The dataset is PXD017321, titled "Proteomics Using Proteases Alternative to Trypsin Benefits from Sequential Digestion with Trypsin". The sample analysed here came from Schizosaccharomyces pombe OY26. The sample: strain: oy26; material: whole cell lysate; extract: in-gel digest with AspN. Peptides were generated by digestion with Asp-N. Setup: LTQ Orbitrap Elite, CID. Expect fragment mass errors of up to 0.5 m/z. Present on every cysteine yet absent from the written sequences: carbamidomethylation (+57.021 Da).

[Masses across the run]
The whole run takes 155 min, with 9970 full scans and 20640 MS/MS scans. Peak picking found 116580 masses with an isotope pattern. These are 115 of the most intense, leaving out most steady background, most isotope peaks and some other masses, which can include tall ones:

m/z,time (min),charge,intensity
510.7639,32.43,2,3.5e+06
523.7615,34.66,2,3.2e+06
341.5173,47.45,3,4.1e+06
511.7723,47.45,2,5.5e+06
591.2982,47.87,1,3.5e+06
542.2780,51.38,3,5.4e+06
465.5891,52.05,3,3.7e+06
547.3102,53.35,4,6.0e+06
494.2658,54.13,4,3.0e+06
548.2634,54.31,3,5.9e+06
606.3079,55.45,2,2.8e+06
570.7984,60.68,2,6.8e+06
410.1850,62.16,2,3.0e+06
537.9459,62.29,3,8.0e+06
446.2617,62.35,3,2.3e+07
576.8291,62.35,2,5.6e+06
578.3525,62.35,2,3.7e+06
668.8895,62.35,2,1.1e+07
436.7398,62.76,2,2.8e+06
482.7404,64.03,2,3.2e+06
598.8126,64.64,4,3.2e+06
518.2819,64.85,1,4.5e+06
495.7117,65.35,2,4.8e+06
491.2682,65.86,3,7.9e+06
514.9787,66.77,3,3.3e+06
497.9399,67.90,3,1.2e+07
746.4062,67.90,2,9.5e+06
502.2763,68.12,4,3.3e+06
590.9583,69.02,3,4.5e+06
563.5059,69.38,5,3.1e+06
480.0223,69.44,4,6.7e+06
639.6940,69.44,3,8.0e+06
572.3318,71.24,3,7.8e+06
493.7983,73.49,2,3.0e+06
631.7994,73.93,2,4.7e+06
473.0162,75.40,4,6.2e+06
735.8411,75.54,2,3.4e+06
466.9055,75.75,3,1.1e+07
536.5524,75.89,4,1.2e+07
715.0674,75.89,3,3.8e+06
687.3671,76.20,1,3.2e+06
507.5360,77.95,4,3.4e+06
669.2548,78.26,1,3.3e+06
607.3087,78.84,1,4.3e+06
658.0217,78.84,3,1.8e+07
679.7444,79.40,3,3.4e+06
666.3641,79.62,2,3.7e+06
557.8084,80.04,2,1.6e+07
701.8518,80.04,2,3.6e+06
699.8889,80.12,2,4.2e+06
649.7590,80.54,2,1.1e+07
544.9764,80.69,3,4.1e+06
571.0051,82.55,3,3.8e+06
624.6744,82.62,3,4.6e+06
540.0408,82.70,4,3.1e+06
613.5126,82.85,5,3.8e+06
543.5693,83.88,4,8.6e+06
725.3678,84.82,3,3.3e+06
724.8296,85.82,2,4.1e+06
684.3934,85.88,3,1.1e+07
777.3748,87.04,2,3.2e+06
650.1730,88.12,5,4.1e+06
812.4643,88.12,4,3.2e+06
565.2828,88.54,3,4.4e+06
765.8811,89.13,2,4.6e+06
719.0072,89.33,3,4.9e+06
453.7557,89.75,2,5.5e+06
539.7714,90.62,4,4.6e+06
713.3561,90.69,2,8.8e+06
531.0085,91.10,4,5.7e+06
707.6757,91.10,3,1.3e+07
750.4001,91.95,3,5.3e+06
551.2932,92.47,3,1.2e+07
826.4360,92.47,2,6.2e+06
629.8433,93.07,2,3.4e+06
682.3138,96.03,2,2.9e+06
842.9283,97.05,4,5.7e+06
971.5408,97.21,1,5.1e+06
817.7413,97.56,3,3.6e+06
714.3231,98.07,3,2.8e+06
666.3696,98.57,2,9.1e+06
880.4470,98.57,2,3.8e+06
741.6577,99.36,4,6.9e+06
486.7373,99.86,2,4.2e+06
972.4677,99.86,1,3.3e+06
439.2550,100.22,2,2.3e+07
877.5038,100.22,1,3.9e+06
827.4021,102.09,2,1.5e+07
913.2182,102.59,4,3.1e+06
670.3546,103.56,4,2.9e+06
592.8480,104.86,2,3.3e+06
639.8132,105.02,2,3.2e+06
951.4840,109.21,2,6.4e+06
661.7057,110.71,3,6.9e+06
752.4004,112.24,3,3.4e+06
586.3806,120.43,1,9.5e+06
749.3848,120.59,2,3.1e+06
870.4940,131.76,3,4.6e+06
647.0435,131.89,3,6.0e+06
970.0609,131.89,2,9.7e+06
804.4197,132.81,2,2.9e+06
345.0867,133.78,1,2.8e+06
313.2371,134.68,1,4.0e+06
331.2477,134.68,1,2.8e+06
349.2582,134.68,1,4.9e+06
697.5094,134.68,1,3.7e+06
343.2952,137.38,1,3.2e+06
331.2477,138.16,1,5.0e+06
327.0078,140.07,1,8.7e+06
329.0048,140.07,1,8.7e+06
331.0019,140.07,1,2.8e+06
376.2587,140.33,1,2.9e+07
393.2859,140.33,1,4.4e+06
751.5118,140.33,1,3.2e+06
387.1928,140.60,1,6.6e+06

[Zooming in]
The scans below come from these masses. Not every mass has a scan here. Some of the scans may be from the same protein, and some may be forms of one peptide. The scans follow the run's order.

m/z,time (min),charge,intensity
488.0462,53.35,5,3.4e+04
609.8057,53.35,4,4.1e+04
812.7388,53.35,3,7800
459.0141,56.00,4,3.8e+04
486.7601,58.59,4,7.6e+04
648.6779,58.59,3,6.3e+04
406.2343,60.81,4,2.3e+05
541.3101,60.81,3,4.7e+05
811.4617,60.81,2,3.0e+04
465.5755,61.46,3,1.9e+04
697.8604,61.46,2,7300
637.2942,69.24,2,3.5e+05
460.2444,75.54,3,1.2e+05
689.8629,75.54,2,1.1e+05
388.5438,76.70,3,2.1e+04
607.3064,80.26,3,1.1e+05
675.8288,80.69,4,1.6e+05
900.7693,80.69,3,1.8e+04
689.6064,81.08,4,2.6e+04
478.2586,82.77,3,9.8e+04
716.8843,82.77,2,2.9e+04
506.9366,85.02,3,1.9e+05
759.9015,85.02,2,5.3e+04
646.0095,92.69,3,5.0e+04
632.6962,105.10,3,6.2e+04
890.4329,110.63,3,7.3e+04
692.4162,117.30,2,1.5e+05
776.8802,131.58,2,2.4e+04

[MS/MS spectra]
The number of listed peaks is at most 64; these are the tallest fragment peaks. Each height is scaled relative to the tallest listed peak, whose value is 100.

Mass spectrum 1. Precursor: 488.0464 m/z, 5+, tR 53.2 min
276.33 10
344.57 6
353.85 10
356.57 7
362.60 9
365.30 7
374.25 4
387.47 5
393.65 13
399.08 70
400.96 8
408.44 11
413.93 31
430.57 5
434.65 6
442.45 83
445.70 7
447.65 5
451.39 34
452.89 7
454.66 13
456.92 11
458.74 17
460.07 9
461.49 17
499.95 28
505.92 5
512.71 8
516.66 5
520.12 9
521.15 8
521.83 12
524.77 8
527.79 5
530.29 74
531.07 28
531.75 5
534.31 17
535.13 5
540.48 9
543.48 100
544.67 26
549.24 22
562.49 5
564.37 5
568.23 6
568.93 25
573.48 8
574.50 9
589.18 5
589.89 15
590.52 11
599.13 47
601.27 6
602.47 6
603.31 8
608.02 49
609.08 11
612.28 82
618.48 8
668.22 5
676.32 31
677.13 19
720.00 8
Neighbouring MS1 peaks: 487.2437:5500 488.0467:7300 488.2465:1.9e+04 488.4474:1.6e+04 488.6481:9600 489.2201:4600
Rank 1: DQRGQGRNFYESDGPGANLVKK, very strong
Peak identities:
374.25	y(3)
413.93	y(8)++
442.45	y(9)++
451.39	b(11)+++
499.95	y(10)++
530.29	b(9)++
543.48	y(11)++
568.23	b(5)-NH3
599.13	y(16)+++
601.27	y(5)
608.02	y(12)++
676.32	b(11)++
720.00	b(12)++

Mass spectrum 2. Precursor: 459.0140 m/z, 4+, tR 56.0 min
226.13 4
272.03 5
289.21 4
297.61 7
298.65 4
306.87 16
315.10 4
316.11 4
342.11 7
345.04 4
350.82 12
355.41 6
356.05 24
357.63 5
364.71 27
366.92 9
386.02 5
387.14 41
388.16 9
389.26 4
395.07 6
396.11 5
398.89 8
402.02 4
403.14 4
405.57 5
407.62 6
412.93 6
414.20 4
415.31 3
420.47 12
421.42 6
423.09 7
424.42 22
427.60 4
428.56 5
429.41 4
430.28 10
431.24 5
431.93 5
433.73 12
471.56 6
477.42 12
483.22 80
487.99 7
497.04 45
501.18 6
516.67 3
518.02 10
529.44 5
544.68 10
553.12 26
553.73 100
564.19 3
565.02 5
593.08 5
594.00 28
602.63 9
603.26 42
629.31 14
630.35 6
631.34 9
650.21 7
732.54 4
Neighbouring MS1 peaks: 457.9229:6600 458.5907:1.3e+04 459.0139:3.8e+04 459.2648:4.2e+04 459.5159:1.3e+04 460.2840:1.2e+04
Rank 1: DRDNKVLIFTGTKRVA, very strong
Peak identities:
272.03	b(2)
364.71	b(6)++
366.92	y(7)++
387.14	b(3)
388.16	b(3) isotope
483.22	y(13)+++ or b(4)-H2O
497.04	y(9)++
501.18	b(4)
553.73	y(10)++
603.26	y(11)++
629.31	b(5)
631.34	y(6)
732.54	y(7)

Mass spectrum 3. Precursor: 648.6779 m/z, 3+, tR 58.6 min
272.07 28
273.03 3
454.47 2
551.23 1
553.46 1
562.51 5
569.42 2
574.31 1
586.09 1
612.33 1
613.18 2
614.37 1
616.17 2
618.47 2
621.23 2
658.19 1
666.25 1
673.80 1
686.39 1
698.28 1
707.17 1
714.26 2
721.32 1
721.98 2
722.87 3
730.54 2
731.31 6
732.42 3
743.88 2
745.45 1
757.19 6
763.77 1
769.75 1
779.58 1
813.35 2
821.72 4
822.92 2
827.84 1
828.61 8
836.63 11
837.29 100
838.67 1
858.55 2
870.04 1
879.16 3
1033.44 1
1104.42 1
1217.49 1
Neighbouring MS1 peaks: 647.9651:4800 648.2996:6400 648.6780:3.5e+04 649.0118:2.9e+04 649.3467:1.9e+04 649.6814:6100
Rank 1: DIVKIAKQNGYTEPDPR, strong
Peak identities:
272.07	y(2)
613.18	y(5)
714.26	y(6)
721.98	b(13)-H2O++
731.31	b(13)++
828.61	b(15)-NH3++
837.29	b(15)++
858.55	y(15)++

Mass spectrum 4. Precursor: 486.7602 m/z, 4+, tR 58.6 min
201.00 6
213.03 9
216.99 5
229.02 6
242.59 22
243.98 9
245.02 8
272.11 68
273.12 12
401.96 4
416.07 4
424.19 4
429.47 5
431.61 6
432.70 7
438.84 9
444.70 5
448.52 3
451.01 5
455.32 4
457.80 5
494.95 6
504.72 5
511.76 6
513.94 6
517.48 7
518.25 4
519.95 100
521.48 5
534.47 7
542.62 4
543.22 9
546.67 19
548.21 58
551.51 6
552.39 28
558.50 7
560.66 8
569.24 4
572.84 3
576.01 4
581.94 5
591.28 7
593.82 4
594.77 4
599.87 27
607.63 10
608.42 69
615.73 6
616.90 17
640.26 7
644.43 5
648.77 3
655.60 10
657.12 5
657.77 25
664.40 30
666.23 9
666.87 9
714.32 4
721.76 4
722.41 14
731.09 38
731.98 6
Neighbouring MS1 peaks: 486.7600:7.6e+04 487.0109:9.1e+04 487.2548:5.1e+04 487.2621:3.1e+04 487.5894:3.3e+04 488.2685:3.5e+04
Same neutral mass as scan 3, in a different charge state and at about the same time. Recurring here: that scan's b(13)++, y(2) and y(6).
Rank 1: DIVKIAKQNGYTEPDPR, very strong
Peak identities:
229.02	b(2)
242.59	y(4)++
272.11	y(2)
519.95	b(14)+++
569.24	b(5)
640.26	b(6)
666.23	b(12)++
714.32	y(6)
731.09	b(13)++

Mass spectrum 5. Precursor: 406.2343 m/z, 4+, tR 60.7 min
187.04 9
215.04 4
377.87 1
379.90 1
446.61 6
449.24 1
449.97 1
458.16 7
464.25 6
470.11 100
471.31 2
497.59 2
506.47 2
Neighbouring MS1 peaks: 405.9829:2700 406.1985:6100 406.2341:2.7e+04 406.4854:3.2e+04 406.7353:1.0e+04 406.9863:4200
Rank 1: DVANKTTLVKLEKY, strong
Peak identities:
187.04	a(2)
215.04	b(2)
470.11	y(12)+++

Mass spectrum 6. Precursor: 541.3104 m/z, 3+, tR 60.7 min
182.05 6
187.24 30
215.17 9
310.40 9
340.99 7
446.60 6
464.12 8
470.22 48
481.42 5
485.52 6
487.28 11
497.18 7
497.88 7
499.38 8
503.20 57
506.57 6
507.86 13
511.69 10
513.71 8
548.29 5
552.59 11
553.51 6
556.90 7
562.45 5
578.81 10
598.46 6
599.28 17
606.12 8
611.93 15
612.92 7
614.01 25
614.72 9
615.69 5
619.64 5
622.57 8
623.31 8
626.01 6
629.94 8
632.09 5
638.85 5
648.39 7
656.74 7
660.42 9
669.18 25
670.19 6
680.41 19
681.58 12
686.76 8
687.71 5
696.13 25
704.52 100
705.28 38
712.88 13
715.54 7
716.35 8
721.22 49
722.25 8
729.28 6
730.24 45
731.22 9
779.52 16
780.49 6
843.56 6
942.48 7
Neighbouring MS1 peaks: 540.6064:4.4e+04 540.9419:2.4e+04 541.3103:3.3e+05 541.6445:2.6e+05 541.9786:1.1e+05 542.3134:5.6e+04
Rank 1: DVANKTTLVKLEKY, very strong
Peak identities:
182.05	y(1)
187.24	a(2)
215.17	b(2)
310.40	y(2)
470.22	y(12)+++
503.20	y(13)+++
552.59	y(4)
611.93	y(10)++
669.18	y(11)++
680.41	y(5)
704.52	y(12)++
721.22	b(13)++
730.24	b(7)
731.22	b(7) isotope
779.52	y(6)
780.49	y(6) isotope
843.56	b(8)
942.48	b(9)

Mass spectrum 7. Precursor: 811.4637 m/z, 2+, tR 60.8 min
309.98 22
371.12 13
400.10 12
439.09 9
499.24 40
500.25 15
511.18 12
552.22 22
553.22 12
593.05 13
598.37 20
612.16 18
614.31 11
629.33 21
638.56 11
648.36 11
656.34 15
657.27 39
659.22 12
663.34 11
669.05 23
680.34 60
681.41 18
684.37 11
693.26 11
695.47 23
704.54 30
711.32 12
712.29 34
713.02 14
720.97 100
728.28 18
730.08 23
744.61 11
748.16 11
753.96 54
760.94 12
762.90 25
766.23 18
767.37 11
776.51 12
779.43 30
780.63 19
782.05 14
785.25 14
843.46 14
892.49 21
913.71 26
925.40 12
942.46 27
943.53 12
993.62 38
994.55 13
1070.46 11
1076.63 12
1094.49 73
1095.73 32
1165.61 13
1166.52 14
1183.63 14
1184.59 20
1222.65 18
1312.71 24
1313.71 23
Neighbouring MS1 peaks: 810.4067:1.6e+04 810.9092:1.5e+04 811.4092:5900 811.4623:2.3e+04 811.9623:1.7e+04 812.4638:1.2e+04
Same neutral mass as scan 6, in a different charge state and at about the same time. Shared peaks include that scan's b(9), b(13)++, y(2), y(4), y(5), y(6), y(11)++ and y(12)++.
Rank 1: DVANKTTLVKLEKY, very strong
Peak identities:
309.98	y(2)
400.10	b(4)
439.09	y(3)
511.18	b(5)-NH3
552.22	y(4)
612.16	b(6)-NH3 or y(10)++
629.33	b(6)
663.34	y(5)-NH3
669.05	y(11)++
680.34	y(5)
681.41	y(5) isotope
704.54	y(12)++
712.29	b(7)-H2O
720.97	b(13)++
753.96	y(13)++
779.43	y(6)
843.46	b(8)
892.49	y(7)
925.40	b(9)-NH3
942.46	b(9)
943.53	b(9) isotope
993.62	y(8)
994.55	y(8) isotope
1070.46	b(10)
1094.49	y(9)
1165.61	b(11)-H2O
1183.63	b(11)
1222.65	y(10)
1312.71	b(12)
1313.71	b(12) isotope

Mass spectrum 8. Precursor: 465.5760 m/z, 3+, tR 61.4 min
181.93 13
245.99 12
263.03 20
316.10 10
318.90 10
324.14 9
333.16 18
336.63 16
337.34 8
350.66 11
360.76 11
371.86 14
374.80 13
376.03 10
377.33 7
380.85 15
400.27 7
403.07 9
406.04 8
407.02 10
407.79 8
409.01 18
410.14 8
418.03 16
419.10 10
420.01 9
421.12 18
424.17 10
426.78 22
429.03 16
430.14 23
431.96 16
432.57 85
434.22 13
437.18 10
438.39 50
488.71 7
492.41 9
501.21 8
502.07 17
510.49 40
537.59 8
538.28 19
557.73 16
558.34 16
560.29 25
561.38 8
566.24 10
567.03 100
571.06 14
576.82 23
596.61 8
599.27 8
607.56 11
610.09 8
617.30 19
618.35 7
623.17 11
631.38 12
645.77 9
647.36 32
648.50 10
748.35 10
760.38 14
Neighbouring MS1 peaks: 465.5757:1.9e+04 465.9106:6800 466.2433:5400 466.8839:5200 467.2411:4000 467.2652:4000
Rank 1: DM[+15.9949]IKIMSQVRAS, very strong
Peak identities:
263.03	b(2)
324.14	y(6)++
333.16	y(3)
374.80	b(6)++
510.49	y(9)++
560.29	y(5)
561.38	y(5) isotope
567.03	y(10)++
599.27	b(5)-H2O
610.09	b(10)++
617.30	b(5)
618.35	b(5) isotope
647.36	y(6)
648.50	y(6) isotope
748.35	b(6)

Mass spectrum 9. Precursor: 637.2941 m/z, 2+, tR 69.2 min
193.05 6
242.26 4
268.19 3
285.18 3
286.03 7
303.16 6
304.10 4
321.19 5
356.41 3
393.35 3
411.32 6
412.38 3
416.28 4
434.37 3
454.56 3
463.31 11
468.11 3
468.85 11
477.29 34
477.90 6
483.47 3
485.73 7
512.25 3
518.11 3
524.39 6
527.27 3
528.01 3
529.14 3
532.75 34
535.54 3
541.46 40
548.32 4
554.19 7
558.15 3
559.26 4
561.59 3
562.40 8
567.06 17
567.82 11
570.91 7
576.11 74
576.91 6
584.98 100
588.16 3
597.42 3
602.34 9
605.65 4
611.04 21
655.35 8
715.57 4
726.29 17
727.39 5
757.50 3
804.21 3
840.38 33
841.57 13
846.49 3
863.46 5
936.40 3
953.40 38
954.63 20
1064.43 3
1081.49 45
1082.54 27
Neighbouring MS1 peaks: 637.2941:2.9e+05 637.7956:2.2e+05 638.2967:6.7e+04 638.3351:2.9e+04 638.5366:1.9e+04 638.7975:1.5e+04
Rank 1: DASHPFANLQSS, very strong
Peak identities:
193.05	y(2)
303.16	y(3)-H2O
321.19	y(3)
416.28	y(4)-H2O
477.29	b(9)++
541.46	b(10)++
548.32	y(5)
584.98	b(11)++
602.34	y(6)-NH3
655.35	b(6)
726.29	b(7)
727.39	b(7) isotope
840.38	b(8)
841.57	b(8) isotope
863.46	y(8)
936.40	b(9)-NH3
953.40	b(9)
1064.43	b(10)-NH3
1081.49	b(10)
1082.54	b(10) isotope

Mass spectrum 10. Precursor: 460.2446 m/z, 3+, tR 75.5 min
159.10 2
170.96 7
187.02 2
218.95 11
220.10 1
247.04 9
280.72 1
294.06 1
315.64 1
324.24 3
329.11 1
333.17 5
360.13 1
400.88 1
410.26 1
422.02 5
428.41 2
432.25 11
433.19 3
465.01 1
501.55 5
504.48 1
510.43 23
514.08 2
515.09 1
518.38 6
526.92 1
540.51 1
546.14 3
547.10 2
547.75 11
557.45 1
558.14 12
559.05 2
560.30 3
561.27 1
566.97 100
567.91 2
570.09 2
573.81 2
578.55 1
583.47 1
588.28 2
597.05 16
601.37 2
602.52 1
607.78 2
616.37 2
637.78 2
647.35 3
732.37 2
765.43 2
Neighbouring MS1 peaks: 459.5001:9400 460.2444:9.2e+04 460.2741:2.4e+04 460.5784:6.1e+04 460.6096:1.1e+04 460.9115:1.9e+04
Against scan 8, the neutral mass is about 15.99 Da lighter. Shared peaks include that scan's y(3), y(5), y(6), y(6)++, y(9)++ and y(10)++. Shifted by that mass: that scan's b(2) to 247.04, b(6) to 732.37.
Rank 1: DMIKIMSQVRAS, very strong
Peak identities:
218.95	a(2)
247.04	b(2)
324.24	y(6)++
333.17	y(3)
432.25	y(4)
433.19	y(4) isotope
510.43	y(9)++
558.14	y(10)-H2O++ or y(10)-NH3++
560.30	y(5)
561.27	y(5) isotope
566.97	y(10)++
647.35	y(6)
732.37	b(6)

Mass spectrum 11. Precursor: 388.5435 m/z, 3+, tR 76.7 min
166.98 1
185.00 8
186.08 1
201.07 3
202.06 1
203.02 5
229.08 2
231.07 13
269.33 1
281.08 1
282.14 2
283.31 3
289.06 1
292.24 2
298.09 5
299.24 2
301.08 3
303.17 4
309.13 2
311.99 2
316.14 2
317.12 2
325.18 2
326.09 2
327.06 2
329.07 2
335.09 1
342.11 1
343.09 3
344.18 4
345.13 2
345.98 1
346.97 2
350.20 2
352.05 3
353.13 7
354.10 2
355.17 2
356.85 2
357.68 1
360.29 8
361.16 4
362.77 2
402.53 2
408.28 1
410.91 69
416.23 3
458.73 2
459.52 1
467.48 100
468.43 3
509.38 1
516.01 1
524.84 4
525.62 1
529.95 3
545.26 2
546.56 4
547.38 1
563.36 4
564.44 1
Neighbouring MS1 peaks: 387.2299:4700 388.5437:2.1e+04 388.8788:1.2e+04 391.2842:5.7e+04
Rank 1: DDITRFLRQ, very strong
Peak identities:
231.07	b(2)
282.14	y(4)++
303.17	y(2)
316.14	a(3)
344.18	b(3)
360.29	y(5)++
410.91	y(6)++
416.23	y(3)
467.48	y(7)++
524.84	y(8)++
563.36	y(4)
564.44	y(4) isotope

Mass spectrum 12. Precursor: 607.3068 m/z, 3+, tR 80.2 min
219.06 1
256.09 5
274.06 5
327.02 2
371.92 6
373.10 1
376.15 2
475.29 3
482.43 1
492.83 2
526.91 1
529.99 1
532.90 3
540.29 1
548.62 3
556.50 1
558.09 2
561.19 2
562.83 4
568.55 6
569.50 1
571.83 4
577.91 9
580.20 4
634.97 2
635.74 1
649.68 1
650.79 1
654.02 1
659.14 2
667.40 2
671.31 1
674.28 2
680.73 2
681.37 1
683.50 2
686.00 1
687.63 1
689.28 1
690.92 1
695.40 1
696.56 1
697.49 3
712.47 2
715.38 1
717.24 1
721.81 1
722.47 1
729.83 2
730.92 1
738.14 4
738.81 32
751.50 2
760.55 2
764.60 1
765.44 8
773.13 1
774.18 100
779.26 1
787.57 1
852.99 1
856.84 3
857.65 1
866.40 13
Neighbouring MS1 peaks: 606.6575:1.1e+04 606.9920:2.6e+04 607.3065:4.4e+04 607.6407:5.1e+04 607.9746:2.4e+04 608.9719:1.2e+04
Rank 1: DMIKIMSQVRASDAPSA, very strong
Peak identities:
256.09	y(3)-H2O
274.06	y(3)
577.91	b(16)+++
738.81	b(13)++
774.18	b(14)++ or y(8)
866.40	b(16)++

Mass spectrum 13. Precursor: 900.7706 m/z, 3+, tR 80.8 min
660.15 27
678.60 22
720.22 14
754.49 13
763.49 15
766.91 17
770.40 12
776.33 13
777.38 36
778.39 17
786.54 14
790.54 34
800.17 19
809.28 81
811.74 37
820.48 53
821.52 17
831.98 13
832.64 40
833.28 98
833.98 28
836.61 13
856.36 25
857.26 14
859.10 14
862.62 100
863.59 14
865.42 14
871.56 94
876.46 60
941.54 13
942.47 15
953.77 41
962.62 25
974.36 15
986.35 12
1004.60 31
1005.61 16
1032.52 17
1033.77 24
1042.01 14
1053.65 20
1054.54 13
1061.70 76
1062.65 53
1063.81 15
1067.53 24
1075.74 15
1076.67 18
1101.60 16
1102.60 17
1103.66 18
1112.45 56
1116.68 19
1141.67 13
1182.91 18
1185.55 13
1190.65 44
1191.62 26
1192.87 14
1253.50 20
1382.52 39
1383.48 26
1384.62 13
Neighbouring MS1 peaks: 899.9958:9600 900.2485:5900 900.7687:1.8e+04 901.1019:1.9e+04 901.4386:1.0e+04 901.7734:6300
Rank 1: DSEFASMREEAEKEGKVVRFVGEA, very strong
Peak identities:
660.15	y(12)++
777.38	y(7)
778.39	y(7) isotope
790.54	y(21)+++
809.28	b(21)+++
820.48	b(14)++
862.62	y(23)+++
876.46	y(8)
962.62	b(17)++
1004.60	y(9)
1005.61	y(9) isotope
1032.52	y(18)++
1061.70	y(10)
1062.65	y(10) isotope
1185.55	y(21)++
1190.65	y(11)
1191.62	y(11) isotope
1253.50	b(11)
1382.52	b(12)
1383.48	b(12) isotope

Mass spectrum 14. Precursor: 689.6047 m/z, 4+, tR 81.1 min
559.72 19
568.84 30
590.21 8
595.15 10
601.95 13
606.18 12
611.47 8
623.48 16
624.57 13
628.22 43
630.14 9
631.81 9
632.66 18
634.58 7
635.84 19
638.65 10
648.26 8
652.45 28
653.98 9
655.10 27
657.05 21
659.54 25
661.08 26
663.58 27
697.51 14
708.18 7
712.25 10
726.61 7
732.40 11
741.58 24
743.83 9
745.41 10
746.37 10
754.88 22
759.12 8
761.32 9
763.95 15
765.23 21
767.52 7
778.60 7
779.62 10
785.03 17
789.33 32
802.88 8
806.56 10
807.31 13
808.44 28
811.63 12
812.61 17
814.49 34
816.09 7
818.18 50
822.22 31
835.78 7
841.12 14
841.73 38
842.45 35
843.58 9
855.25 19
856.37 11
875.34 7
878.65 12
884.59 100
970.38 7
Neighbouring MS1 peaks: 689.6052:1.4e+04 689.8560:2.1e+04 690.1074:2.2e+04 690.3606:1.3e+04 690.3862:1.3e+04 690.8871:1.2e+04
Rank 1: no peptide assigned

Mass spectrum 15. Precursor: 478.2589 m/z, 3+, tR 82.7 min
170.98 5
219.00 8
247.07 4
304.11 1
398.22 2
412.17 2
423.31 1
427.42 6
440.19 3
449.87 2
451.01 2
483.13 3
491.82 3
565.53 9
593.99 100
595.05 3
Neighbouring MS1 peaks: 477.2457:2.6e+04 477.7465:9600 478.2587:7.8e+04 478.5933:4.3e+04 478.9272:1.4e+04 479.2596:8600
Rank 1: DMGFEPQIRKIV, strong
Peak identities:
219.00	a(2)
247.07	b(2)
304.11	b(3)
427.42	y(7)++
440.19	y(11)+++
491.82	y(8)++
565.53	y(9)++
593.99	y(10)++

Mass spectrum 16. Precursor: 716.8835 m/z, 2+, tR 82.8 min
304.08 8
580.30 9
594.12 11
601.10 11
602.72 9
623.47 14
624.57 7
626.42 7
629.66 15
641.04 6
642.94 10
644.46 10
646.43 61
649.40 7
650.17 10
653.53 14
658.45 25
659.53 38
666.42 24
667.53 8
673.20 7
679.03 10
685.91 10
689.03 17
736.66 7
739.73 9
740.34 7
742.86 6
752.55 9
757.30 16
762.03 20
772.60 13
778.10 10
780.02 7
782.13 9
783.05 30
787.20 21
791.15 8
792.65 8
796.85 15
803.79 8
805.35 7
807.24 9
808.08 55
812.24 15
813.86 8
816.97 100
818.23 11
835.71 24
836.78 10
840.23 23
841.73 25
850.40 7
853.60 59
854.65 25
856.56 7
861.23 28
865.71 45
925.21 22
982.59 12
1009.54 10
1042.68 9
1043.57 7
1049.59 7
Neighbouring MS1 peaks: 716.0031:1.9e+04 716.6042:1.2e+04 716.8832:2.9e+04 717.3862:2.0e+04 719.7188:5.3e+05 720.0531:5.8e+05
Rank 1: DMGFEPQIRKIV, very strong
Peak identities:
304.08	b(3)
580.30	b(5)
594.12	y(10)++
659.53	y(11)++
805.35	b(7)
853.60	y(7)
854.65	y(7) isotope
982.59	y(8)

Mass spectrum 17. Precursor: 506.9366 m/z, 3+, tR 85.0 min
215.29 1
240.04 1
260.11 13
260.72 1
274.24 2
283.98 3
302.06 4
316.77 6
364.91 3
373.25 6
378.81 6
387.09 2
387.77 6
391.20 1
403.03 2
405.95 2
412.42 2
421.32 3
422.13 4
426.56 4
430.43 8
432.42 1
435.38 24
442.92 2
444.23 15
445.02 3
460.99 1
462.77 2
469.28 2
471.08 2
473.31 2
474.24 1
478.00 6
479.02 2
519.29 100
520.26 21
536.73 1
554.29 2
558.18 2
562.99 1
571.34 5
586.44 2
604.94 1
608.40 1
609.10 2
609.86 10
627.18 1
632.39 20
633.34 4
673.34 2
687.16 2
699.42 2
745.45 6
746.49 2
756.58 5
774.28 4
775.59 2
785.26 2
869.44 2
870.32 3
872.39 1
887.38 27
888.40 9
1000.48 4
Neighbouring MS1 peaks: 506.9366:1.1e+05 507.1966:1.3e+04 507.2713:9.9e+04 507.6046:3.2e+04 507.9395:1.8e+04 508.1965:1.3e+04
Rank 1: DWKNETLIPFQK, very strong
Peak identities:
260.11	y(4)++
283.98	b(2)-H2O
302.06	b(2)
316.77	y(5)++
373.25	y(6)++
387.77	b(6)++
422.13	y(3)
435.38	b(7)-H2O++
444.23	b(7)++
519.29	y(4)
520.26	y(4) isotope
632.39	y(5)
633.34	y(5) isotope
673.34	b(5)
745.45	y(6)
746.49	y(6) isotope
774.28	b(6)
887.38	b(7)
888.40	b(7) isotope
1000.48	b(8)

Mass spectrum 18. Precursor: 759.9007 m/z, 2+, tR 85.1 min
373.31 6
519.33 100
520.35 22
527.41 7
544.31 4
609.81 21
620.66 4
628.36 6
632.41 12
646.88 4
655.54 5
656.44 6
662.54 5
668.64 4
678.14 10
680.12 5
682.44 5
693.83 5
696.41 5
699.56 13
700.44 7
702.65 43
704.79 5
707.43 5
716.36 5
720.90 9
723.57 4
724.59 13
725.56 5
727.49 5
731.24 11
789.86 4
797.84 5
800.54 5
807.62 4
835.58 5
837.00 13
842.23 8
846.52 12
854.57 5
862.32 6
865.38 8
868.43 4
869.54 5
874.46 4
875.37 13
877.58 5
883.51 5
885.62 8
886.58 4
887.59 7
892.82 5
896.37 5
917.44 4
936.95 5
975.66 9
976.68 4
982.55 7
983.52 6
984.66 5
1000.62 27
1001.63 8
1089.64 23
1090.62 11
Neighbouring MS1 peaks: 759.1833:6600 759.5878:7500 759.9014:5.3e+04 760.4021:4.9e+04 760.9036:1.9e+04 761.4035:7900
Same neutral mass as scan 17, at another charge and at about the same time. Recurring here: scan 17's b(7), b(8), y(4), y(5) and y(6)++.
Rank 1: DWKNETLIPFQK, very strong
Peak identities:
373.31	y(6)++
519.33	y(4)
520.35	y(4) isotope
544.31	b(4)
632.41	y(5)
702.65	y(11)++
727.49	y(6)-H2O
846.52	y(7)
869.54	b(7)-H2O
887.59	b(7)
975.66	y(8)
976.68	y(8) isotope
982.55	b(8)-H2O
1000.62	b(8)
1001.63	b(8) isotope
1089.64	y(9)
1090.62	y(9) isotope

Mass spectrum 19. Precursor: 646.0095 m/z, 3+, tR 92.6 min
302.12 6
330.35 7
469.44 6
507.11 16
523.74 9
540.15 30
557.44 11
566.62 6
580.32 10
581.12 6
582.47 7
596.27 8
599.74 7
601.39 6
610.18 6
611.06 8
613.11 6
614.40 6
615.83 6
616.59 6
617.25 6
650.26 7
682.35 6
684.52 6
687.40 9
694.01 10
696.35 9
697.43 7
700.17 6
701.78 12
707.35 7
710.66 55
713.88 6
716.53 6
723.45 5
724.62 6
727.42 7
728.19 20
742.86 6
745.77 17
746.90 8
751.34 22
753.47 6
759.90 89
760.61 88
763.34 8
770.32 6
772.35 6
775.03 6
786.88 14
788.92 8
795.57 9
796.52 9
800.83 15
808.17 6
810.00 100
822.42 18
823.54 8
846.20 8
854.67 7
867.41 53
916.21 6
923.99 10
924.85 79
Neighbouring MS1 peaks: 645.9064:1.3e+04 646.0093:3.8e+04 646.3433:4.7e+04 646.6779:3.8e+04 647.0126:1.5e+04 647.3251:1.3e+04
Rank 1: DLAASHNIKQIVEVVDNA, very strong
Peak identities:
302.12	y(3)-NH3
507.11	b(14)+++
540.15	b(10)++ or b(15)+++
596.27	b(11)++
614.40	y(11)++
710.66	b(13)++
727.42	y(7)-H2O
759.90	b(14)++
822.42	b(8)
823.54	b(8) isotope
854.67	y(16)++
867.41	b(16)++
923.99	b(17)++

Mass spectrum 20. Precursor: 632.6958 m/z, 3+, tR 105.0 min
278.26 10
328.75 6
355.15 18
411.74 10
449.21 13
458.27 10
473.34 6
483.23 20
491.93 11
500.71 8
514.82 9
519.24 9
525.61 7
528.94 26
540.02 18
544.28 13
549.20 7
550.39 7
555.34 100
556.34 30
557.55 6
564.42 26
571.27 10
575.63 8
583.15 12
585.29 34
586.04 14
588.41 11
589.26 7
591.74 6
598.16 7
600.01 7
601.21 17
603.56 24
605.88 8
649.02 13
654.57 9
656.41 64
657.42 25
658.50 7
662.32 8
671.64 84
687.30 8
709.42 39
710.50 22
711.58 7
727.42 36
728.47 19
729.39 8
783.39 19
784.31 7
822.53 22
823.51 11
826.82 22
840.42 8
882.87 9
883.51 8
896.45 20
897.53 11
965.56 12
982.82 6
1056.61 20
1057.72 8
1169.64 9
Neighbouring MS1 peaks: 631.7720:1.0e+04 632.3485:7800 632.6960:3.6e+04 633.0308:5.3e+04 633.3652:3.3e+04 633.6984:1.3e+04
Rank 1: DLIRGVEICIATPGRLL, very strong
Peak identities:
278.26	b(5)++ or y(5)++
328.75	y(6)++
411.74	y(8)-H2O++
449.21	b(8)++
458.27	y(4)
491.93	y(9)-H2O++
500.71	y(9)++
528.94	b(9)++
555.34	y(5) or b(5)
585.29	b(10)++
656.41	y(6)
657.42	y(6) isotope
671.64	y(12)++ or b(12)++
709.42	y(7)-H2O
710.50	y(7)-H2O isotope
727.42	y(7)
728.47	y(7) isotope
783.39	b(7)
784.31	b(7) isotope
822.53	y(8)-H2O
823.51	y(8)-H2O isotope
840.42	y(8)
896.45	b(8)
897.53	b(8) isotope
1056.61	b(9)
1057.72	b(9) isotope
1169.64	b(10)

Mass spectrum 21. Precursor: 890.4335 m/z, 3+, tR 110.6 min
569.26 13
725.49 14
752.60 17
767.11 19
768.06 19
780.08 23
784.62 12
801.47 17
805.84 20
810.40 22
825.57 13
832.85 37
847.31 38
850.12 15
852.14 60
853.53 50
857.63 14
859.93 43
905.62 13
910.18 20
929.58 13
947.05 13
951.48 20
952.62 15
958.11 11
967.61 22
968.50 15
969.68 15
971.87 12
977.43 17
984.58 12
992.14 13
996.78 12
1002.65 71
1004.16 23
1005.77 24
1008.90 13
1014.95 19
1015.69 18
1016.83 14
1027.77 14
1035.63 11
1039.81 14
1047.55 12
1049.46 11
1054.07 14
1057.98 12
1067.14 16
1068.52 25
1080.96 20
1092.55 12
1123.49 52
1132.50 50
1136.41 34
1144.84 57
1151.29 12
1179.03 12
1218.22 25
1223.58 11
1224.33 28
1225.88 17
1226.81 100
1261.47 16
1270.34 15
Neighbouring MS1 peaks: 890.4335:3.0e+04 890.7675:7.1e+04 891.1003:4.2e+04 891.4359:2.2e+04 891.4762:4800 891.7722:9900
Rank 1: DYQPINLSEWKNLTSQNQGAYSL, strong
Peak identities:
801.47	b(13)++
852.14	b(14)++
967.61	y(9)
968.50	y(9) isotope
1068.52	y(10)
1132.50	y(20)++
1144.84	b(20)++

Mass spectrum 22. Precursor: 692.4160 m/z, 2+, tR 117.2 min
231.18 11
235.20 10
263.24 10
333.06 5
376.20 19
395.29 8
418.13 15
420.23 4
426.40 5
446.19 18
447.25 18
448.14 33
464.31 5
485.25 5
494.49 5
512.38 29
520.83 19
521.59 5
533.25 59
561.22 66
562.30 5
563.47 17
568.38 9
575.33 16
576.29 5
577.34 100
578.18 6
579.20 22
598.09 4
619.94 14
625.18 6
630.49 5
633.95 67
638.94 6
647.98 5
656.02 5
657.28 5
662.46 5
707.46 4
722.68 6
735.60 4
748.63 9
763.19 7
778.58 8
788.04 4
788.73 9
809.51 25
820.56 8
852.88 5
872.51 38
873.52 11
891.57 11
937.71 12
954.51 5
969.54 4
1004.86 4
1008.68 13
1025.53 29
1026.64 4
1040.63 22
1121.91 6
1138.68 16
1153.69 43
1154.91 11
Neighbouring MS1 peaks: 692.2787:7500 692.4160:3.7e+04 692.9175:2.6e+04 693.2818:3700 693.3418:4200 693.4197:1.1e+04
Rank 1: DFLAKSPLPAILV, very strong
Peak identities:
231.18	y(2)
235.20	a(2)
263.24	b(2)
376.20	b(3)
447.25	b(4)
512.38	y(5)
520.83	b(10)++
561.22	y(11)++
575.33	b(5)
576.29	b(5) isotope
577.34	b(11)++
633.95	b(12)++
662.46	b(6)
809.51	y(8)
872.51	b(8)
873.52	b(8) isotope
937.71	y(9)
969.54	b(9)
1008.68	y(10)
1040.63	b(10)
1153.69	b(11)

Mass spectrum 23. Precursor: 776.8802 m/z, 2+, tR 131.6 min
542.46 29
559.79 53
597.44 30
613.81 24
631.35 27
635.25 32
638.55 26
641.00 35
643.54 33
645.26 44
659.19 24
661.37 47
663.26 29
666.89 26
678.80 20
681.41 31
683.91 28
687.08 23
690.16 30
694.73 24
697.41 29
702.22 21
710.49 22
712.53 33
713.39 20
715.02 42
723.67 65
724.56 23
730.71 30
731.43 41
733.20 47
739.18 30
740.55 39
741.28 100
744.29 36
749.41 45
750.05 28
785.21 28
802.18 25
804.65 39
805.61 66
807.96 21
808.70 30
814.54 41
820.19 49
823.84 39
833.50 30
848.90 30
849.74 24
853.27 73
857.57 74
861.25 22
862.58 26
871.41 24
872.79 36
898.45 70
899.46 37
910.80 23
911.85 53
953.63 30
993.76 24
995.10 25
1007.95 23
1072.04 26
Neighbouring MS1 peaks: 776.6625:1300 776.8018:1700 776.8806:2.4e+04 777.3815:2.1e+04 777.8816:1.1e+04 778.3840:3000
Rank 1: unidentified

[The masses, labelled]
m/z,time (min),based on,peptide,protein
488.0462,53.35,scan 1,DQRGQGRNFYESDGPGANLVKK,dbp2
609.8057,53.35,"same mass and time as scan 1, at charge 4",DQRGQGRNFYESDGPGANLVKK,dbp2
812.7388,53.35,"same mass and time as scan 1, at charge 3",DQRGQGRNFYESDGPGANLVKK,dbp2
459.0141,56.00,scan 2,DRDNKVLIFTGTKRVA,dbp2
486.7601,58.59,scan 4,DIVKIAKQNGYTEPDPR,hom6
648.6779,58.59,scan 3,DIVKIAKQNGYTEPDPR,hom6
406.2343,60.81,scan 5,DVANKTTLVKLEKY,hom6
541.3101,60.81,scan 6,DVANKTTLVKLEKY,hom6
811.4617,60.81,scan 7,DVANKTTLVKLEKY,hom6
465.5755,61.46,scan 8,DM[+15.9949]IKIMSQVRAS,hom6
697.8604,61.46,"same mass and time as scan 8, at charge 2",DM[+15.9949]IKIMSQVRAS,hom6
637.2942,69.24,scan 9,DASHPFANLQSS,hom6
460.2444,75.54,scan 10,DMIKIMSQVRAS,hom6
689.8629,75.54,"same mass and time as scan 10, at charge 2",DMIKIMSQVRAS,hom6
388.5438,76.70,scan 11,DDITRFLRQ,dbp2
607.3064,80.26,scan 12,DMIKIMSQVRASDAPSA,hom6
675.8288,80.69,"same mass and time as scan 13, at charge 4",DSEFASMREEAEKEGKVVRFVGEA,hom6
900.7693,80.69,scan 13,DSEFASMREEAEKEGKVVRFVGEA,hom6
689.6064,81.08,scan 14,unknown,-
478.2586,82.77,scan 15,DMGFEPQIRKIV,dbp2
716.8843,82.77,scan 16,DMGFEPQIRKIV,dbp2
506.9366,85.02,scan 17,DWKNETLIPFQK,dbp2
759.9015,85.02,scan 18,DWKNETLIPFQK,dbp2
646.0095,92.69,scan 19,DLAASHNIKQIVEVVDNA,dbp2
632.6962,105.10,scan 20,DLIRGVEICIATPGRLL,dbp2
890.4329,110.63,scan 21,DYQPINLSEWKNLTSQNQGAYSL,hom6
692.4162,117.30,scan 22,DFLAKSPLPAILV,hom6
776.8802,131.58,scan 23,unknown,-

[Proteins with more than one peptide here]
- Scans 1, 2, 11, 15, 16, 17, 18, 19 and 20: 7 peptides of ATP-dependent RNA helicase dbp2 (dbp2, P24782). These scans cover residues 51-84, 241-257, 283-294, 334-351 and 367-391 of its 550 residues.
- Scans 3, 4, 5, 6, 7, 8, 9, 10, 12, 13, 21 and 22: 8 peptides of Homoserine dehydrogenase (hom6, O94671). These scans cover residues 57-79, 84-96, 204-220, 276-325 and 360-376 of its 376 residues.